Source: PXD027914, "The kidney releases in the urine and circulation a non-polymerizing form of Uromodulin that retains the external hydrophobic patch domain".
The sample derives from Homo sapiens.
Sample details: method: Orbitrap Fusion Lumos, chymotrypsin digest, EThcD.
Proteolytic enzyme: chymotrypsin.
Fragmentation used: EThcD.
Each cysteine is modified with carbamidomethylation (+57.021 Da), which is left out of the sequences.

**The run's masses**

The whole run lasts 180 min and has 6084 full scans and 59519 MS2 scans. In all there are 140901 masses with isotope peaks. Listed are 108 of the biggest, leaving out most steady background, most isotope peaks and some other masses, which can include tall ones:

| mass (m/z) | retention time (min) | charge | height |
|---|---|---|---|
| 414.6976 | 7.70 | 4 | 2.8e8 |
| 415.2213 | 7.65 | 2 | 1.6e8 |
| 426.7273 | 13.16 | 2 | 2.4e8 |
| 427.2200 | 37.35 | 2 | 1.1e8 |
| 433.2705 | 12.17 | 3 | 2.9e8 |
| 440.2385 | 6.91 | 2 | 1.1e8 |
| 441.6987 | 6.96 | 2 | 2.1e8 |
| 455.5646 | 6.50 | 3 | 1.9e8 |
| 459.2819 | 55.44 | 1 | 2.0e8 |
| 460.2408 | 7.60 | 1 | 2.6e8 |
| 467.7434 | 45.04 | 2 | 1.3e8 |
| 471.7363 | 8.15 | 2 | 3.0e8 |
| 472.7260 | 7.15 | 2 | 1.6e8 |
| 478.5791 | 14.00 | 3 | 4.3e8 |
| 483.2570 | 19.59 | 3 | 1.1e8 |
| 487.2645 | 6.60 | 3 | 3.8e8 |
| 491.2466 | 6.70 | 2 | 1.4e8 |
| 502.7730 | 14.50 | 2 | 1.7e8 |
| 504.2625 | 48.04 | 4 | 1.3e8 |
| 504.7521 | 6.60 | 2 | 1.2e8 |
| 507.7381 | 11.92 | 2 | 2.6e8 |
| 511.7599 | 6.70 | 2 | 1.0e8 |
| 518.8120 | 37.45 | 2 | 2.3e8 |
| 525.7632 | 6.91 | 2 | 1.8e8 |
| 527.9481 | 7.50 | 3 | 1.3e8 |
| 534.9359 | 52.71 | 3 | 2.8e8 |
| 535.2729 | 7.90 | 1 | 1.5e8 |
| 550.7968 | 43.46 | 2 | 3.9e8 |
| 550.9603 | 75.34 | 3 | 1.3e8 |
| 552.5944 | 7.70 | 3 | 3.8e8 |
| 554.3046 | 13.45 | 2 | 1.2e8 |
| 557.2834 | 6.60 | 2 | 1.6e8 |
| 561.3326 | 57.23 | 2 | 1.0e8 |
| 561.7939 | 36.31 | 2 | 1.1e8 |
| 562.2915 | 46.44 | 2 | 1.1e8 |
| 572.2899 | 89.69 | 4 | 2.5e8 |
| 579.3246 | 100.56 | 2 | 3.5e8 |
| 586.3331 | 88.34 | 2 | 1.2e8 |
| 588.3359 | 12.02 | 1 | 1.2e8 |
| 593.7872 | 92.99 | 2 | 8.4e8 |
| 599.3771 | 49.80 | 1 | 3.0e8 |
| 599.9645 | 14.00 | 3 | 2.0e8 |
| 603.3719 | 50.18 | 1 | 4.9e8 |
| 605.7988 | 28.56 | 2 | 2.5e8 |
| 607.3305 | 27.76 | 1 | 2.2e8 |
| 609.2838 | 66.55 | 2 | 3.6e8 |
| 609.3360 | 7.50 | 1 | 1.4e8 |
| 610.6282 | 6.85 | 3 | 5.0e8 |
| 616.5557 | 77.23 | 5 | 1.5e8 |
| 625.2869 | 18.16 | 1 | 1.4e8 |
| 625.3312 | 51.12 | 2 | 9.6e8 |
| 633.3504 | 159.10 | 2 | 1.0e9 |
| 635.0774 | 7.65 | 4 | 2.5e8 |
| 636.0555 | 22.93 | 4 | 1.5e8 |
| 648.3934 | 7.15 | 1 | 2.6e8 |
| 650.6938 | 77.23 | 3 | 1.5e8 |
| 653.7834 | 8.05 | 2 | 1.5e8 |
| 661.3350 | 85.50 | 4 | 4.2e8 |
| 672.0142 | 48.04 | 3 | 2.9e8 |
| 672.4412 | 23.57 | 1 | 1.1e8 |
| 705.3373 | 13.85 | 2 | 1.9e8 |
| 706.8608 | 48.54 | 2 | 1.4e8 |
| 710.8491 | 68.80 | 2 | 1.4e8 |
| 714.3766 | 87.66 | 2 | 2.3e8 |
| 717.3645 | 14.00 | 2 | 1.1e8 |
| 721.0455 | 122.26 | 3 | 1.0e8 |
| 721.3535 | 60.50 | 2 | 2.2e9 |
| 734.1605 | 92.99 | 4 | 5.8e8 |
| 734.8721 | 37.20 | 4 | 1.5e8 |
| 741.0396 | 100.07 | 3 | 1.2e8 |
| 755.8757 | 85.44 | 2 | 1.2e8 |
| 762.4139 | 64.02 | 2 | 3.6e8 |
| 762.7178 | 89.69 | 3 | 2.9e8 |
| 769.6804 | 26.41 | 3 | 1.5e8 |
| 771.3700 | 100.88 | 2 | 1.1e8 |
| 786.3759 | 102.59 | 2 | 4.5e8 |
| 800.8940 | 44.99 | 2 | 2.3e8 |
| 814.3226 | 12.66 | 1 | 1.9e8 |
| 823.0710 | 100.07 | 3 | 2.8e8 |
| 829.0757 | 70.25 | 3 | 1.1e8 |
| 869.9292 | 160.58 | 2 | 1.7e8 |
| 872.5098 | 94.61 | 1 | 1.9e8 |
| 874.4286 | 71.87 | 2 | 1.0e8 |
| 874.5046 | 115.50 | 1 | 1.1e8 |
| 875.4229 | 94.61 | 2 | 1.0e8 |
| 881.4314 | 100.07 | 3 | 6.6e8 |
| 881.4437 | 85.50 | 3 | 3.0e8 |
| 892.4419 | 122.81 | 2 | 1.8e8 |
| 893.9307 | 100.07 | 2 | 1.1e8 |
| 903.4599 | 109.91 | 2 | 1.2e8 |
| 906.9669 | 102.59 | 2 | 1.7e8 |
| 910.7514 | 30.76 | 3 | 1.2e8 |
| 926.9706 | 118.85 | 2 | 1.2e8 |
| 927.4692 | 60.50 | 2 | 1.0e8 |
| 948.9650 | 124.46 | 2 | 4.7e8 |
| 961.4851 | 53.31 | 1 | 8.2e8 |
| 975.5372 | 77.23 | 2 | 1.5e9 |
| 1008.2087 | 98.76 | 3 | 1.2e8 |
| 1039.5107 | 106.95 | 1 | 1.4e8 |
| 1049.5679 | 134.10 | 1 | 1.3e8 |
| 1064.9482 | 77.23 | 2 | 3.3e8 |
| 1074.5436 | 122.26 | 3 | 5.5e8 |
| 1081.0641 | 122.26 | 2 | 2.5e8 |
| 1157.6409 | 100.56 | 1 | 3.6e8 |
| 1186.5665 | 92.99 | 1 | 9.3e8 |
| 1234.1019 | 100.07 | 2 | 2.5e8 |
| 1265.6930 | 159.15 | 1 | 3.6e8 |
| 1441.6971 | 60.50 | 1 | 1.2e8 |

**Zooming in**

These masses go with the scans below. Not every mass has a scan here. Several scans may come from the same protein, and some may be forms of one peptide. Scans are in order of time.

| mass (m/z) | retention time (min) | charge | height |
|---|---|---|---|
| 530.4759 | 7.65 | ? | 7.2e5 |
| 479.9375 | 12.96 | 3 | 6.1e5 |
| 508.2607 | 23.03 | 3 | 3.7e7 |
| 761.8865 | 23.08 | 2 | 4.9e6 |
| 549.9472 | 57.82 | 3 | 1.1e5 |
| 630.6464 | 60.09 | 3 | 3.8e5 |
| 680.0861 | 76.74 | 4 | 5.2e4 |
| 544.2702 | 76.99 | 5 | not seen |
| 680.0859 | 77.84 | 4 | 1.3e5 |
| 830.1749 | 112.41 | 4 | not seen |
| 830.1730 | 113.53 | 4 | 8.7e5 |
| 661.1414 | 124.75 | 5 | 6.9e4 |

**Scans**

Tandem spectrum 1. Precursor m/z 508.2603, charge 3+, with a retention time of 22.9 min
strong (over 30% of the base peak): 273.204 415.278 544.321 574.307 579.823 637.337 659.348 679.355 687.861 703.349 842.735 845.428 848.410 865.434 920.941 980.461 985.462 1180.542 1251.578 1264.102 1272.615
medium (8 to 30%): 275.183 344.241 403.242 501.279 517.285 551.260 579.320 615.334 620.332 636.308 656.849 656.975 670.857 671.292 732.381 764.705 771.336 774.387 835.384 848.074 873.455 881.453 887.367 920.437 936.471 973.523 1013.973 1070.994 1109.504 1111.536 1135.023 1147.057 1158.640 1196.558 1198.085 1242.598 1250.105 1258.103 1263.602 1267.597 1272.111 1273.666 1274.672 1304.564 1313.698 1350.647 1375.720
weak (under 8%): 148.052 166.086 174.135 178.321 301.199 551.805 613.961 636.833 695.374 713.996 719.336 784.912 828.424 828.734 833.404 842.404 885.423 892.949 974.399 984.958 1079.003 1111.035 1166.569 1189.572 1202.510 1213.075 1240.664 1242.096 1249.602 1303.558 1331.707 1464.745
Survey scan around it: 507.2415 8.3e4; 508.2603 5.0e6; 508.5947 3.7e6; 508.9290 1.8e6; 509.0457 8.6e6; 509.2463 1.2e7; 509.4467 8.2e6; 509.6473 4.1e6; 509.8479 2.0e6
Possible identities: {"RVAAEDWKKGDTF": "high, 99%"}
Fragment ions:
  166.09 y(1)
  174.14 c(1)
  273.20 c(2)
  344.24 c(3)
  415.28 c(4)
  544.32 c(5)
  551.26 z(5)
  579.82 c(10)++
  637.34 c(11)++
  659.35 c(6)
  679.36 z(6)
  687.86 c(12)++
  695.37 y(6)
  845.43 c(7)
  865.43 z(7)
  881.45 y(7)
  973.52 c(8)
  980.46 z(8)
  1109.50 z(9)
  1158.64 c(10)
  1180.54 z(10)
  1196.56 y(10)
  1251.58 z(11)
  1267.60 y(11)
  1273.67 c(11)
  1274.67 c(11) M+1
  1350.65 z(12)

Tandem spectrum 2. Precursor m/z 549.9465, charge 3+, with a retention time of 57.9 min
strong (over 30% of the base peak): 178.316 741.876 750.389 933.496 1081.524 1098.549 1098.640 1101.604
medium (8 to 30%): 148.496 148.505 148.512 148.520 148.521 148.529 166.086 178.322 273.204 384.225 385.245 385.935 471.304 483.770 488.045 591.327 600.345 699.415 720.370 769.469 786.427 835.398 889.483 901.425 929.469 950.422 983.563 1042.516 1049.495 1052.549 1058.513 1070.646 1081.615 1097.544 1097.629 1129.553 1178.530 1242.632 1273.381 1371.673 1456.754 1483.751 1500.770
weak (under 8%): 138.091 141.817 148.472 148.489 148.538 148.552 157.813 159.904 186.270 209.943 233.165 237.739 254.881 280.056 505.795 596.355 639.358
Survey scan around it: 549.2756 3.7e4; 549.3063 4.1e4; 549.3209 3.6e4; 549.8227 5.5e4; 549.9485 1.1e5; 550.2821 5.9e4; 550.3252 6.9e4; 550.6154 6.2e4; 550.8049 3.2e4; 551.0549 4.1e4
Possible identities: {"VRTPEVDDEALEKF": "high, 99%"}
Fragment ions:
  166.09 y(1)
  273.20 c(2)
  471.30 c(4)
  591.33 z(5)
  600.35 c(5)
  699.42 c(6)
  720.37 z(6)
  741.88 b(13)++
  750.39 c(13)++
  835.40 z(7)
  929.47 c(8)
  950.42 z(8)
  1049.50 z(9)
  1058.51 c(9)
  1129.55 c(10)
  1178.53 z(10)
  1242.63 c(11)
  1371.67 c(12)

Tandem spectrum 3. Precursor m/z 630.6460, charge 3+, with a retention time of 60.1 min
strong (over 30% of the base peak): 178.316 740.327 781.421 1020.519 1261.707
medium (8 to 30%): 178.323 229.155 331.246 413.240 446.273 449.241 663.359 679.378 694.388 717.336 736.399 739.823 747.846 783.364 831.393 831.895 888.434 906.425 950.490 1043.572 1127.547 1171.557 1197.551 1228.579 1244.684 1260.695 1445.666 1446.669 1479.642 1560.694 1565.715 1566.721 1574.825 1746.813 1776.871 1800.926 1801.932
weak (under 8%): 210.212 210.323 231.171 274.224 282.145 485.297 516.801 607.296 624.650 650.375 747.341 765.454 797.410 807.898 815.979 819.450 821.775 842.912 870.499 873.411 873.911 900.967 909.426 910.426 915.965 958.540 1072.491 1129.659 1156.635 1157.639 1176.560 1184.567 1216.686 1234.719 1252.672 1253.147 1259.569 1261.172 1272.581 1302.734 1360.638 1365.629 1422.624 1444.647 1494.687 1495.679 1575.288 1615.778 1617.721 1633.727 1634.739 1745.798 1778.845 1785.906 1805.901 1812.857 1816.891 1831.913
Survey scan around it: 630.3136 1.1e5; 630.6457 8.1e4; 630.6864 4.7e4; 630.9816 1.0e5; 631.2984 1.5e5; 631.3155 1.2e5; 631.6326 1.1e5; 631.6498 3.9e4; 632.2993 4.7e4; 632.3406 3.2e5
Possible identities: {"KKGDTFSCMVGHEALPL": "high, 99%"}
Fragment ions:
  229.16 y(2)
  274.22 c(2)
  331.25 c(3)
  446.27 c(4)
  663.36 z(6)
  679.38 y(6)
  694.39 c(6)
  736.40 y(7)
  747.85 c(13)++
  781.42 c(7)
  783.36 c(14)++
  819.45 z(8)
  831.39 b(15)++
  831.90 b(15)++ M+1
  873.41 z(16)++
  873.91 z(16)++ M+1
  888.43 c(16)++
  950.49 z(9)
  1072.49 c(9)
  1171.56 c(10)
  1197.55 z(11)
  1228.58 c(11)
  1360.64 y(12)
  1365.63 c(12)
  1445.67 z(13)
  1446.67 z(13)+H
  1494.69 c(13)
  1495.68 c(13) M+1
  1560.69 z(14)
  1565.72 c(14)
  1566.72 c(14) M+1
  1617.72 z(15)
  1633.73 y(15)
  1634.74 y(15) M+1
  1745.80 z(16)
  1746.81 z(16)+H

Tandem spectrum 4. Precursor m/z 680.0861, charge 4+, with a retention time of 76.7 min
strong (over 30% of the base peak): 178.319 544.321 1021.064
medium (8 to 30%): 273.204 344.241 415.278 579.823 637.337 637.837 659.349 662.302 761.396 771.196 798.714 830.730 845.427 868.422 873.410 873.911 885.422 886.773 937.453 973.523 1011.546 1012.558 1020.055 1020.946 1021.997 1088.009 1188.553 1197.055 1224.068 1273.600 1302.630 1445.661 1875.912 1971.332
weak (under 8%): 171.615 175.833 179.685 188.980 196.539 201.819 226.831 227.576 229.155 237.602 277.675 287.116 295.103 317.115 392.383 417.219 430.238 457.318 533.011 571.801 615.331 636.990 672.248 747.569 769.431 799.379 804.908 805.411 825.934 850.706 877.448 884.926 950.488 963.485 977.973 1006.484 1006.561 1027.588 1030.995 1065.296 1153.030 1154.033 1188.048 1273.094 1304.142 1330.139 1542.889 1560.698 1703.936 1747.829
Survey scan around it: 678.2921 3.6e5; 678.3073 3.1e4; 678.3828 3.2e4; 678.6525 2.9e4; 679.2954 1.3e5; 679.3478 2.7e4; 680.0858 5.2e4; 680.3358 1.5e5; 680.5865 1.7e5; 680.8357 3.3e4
Relative to scan 3, the neutral mass is about 827.40 Da heavier. Recurring here: scan 3's y(2), z(9), z(13), z(14) and z(16)++. Shifted by that mass, divided by the ion's charge: scan 3's c(14)++ to 1197.06 (c(21)++ here).
Possible identities: {"RVAAEDWKKGDTFSCMVGHEALPL": "high, 99%"}
Fragment ions:
  229.16 y(2)
  273.20 c(2)
  344.24 c(3)
  415.28 c(4)
  544.32 c(5)
  579.82 c(10)++
  637.34 c(11)++
  637.84 c(11)++ M+1
  659.35 c(6)
  761.40 c(13)++
  804.91 c(14)++
  805.41 c(14)++ M+1
  845.43 c(7)
  868.42 c(23)+++
  873.41 z(16)++
  873.91 z(16)++ M+1
  884.93 c(15)++
  885.42 c(15)++ M+1
  937.45 z(17)++
  950.49 z(9)
  973.52 c(8)
  1088.01 z(19)++
  1153.03 b(20)++
  1188.05 z(21)++
  1188.55 b(21)++
  1197.06 c(21)++
  1273.09 z(23)++
  1273.60 z(23)++ M+1
  1445.66 z(13)
  1560.70 z(14)

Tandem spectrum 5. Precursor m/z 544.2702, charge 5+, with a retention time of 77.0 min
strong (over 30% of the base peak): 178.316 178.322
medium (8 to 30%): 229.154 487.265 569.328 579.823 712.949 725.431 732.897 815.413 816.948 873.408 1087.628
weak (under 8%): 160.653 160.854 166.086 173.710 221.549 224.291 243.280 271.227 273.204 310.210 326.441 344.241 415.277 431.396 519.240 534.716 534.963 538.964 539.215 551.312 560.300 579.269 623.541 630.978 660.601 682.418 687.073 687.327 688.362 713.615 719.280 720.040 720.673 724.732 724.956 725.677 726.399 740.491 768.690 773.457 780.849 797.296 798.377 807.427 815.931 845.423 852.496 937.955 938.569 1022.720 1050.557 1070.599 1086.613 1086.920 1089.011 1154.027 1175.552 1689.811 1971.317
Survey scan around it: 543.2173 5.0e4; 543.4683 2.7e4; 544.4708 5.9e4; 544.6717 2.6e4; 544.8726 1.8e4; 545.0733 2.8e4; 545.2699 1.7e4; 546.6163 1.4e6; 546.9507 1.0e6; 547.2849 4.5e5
The same neutral mass as scan 4, at another charge and at about the same time. Recurring here: scan 4's c(2), c(3), c(4), c(7), c(10)++, y(2) and z(16)++.
Possible identities: {"RVAAEDWKKGDTFSCMVGHEALPL": "fairly high, 90%"}
Fragment ions:
  229.15 y(2)
  273.20 c(2)
  344.24 c(3)
  415.28 c(4)
  487.27 c(8)++
  551.31 c(9)++
  579.82 c(10)++
  687.33 z(18)+++
  725.68 z(19)+++
  768.69 z(20)+++
  780.85 z(14)++
  798.38 c(21)+++
  845.42 c(7)
  873.41 z(16)++

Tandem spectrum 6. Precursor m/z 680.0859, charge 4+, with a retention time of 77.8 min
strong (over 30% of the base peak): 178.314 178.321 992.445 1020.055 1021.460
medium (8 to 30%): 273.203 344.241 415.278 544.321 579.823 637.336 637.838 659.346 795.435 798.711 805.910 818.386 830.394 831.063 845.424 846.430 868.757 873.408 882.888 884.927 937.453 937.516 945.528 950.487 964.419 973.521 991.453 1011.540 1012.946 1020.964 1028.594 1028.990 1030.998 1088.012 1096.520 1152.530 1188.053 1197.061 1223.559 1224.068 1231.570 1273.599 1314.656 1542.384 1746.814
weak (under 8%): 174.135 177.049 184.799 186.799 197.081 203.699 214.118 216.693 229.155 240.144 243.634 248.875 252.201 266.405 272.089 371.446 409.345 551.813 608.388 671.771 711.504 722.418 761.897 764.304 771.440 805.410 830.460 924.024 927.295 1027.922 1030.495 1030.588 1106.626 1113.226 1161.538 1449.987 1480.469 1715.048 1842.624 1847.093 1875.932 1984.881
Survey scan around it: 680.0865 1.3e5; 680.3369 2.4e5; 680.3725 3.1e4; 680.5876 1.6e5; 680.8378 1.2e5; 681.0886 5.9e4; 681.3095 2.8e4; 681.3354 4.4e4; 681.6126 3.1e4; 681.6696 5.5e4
The same neutral mass as scan 5, at another charge. Recurring here: scan 5's c(2), c(3), c(4), c(7), c(10)++, y(2) and z(16)++.
Possible identities: {"RVAAEDWKKGDTFSCMVGHEALPL": "high, 99%"}
Fragment ions:
  174.14 c(1)
  229.16 y(2)
  273.20 c(2)
  344.24 c(3)
  415.28 c(4)
  544.32 c(5)
  579.82 c(10)++
  637.34 c(11)++
  637.84 c(11)++ M+1
  659.35 c(6)
  830.39 b(22)+++
  845.42 c(7)
  873.41 z(16)++
  884.93 c(15)++
  937.45 z(17)++
  950.49 z(9)
  973.52 c(8)
  1030.50 z(18)++
  1031.00 z(18)++ M+1
  1088.01 z(19)++
  1152.53 z(20)++
  1161.54 c(20)++
  1188.05 z(21)++
  1197.06 c(21)++
  1223.56 z(22)++
  1224.07 z(22)++ M+1
  1231.57 y(22)++
  1746.81 z(16)+H

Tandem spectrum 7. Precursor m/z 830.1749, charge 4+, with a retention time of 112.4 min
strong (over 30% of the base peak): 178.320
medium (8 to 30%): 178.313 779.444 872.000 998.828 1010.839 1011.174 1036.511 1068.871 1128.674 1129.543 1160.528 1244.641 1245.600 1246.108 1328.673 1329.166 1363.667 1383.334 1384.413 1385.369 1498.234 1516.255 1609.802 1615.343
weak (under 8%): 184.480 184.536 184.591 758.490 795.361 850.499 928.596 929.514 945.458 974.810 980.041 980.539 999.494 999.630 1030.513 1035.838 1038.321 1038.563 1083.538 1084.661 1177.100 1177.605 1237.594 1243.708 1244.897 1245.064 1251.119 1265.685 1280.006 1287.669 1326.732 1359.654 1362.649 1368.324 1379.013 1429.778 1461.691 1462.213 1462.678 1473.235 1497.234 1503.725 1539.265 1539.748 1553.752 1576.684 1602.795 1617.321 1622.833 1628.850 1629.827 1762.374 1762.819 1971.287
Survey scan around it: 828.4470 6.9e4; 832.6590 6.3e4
Possible identities: {"AVTSILRVAAEDWKKGDTFSCM(ox)VGHEALPL": "high, 99%"}
Fragment ions:
  758.49 c(7)
  779.44 c(14)++
  872.00 c(16)++
  928.60 c(9)
  929.51 c(17)++
  945.46 z(17)++
  974.81 c(26)+++
  980.04 c(18)++
  980.54 c(18)++ M+1
  999.63 c(10)
  1010.84 z(27)+++
  1011.17 z(27)+++ M+1
  1030.51 b(28)+++
  1128.67 c(11)
  1160.53 z(20)++
  1177.10 c(21)++
  1177.61 c(21)++ M+1
  1243.71 c(12)
  1328.67 c(24)++
  1329.17 c(24)++ M+1
  1429.78 c(13)
  1462.68 z(13)+H
  1497.23 c(27)++
  1576.68 z(14)
  1762.82 z(16)+H

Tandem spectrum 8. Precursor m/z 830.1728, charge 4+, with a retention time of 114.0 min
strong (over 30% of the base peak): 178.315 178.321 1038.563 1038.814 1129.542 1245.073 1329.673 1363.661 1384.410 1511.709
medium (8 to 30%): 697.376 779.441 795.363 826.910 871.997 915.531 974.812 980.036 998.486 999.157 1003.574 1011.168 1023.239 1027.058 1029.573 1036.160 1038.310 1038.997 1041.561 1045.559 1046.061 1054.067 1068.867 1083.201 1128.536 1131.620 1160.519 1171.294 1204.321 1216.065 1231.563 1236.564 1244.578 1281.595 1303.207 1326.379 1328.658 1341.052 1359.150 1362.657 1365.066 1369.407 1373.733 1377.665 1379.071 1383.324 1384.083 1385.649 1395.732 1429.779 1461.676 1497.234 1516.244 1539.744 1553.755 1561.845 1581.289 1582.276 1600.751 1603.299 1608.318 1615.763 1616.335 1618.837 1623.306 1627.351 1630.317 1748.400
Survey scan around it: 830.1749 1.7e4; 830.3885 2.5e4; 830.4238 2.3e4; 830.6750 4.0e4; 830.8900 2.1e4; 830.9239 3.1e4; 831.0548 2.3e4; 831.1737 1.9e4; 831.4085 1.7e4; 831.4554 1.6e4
The same precursor as scan 7, but 2 min later. The peaks in common include scan 7's c(13), c(14)++, c(16)++, c(18)++, c(24)++, c(26)+++, c(27)++ and z(20)++.
Possible identities: {"AVTSILRVAAEDWKKGDTFSCM(ox)VGHEALPL": "fairly high, 90%"}
Fragment ions:
  779.44 c(14)++
  872.00 c(16)++
  974.81 c(26)+++
  980.04 c(18)++
  998.49 c(27)+++
  1160.52 z(20)++
  1231.56 z(22)++
  1328.66 c(24)++
  1359.15 z(24)++
  1395.73 b(13)-NH3
  1429.78 c(13)
  1497.23 c(27)++

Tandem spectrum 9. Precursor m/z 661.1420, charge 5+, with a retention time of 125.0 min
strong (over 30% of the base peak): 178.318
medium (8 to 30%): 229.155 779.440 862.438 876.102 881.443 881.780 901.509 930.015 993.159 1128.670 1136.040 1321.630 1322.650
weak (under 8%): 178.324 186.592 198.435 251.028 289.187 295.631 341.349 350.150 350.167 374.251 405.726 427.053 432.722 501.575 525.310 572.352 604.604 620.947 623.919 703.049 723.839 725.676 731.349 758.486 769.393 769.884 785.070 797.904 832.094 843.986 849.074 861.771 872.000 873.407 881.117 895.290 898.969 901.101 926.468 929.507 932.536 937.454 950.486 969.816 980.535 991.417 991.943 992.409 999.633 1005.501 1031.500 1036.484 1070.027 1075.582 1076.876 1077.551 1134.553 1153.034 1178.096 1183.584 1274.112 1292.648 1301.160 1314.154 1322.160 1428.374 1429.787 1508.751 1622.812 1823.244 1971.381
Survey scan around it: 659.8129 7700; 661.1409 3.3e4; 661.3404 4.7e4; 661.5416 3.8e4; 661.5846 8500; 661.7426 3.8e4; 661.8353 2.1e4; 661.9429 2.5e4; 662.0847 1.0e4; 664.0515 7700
Compared with scan 8, the neutral mass is about 15.99 Da lighter. The peaks in common include that scan's c(13), c(14)++ and c(16)++. Shifted by that mass, divided by the ion's charge: scan 8's c(27)+++ to 993.16.
Possible identities: {"AVTSILRVAAEDWKKGDTFSCMVGHEALPL": "high, 99%"}
Fragment ions:
  229.16 y(2)
  289.19 c(3)
  725.68 z(19)+++
  731.35 y(13)++
  758.49 c(7)
  779.44 c(14)++
  785.07 c(21)+++
  849.07 z(23)+++
  861.77 c(23)+++
  872.00 c(16)++
  873.41 z(16)++
  901.10 z(24)+++
  926.47 c(25)+++
  929.51 c(17)++
  930.02 c(17)++ M+1
  937.45 z(17)++
  950.49 z(9)
  993.16 c(27)+++
  999.63 c(10)
  1005.50 z(27)+++
  1077.55 y(29)+++
  1128.67 c(11)
  1429.79 c(13)

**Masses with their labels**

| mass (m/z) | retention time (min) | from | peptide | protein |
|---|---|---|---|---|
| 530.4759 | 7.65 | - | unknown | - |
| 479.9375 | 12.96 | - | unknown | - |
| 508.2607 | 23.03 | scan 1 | RVAAEDWKKGDTF | IGHA1 |
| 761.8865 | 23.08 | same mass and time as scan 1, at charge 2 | RVAAEDWKKGDTF | IGHA1 |
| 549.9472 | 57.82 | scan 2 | VRTPEVDDEALEKF | LGB of Bos taurus, a contaminant |
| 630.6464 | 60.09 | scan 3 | KKGDTFSCMVGHEALPL | IGHA1 |
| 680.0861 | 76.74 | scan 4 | RVAAEDWKKGDTFSCMVGHEALPL | IGHA1 |
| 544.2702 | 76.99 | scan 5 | RVAAEDWKKGDTFSCMVGHEALPL | IGHA1 |
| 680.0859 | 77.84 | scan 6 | RVAAEDWKKGDTFSCMVGHEALPL | IGHA1 |
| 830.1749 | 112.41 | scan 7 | AVTSILRVAAEDWKKGDTFSCM(ox)VGHEALPL | IGHA1 |
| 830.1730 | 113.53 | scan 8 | AVTSILRVAAEDWKKGDTFSCM(ox)VGHEALPL | IGHA1 |
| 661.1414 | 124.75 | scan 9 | AVTSILRVAAEDWKKGDTFSCMVGHEALPL | IGHA1 |

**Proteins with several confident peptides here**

- Scans 1, 3, 4, 5, 6, 7, 8 and 9: 4 peptides of Immunoglobulin heavy constant alpha 1 (IGHA1, P01876). These scans cover residues 293-322 of its 398 residues.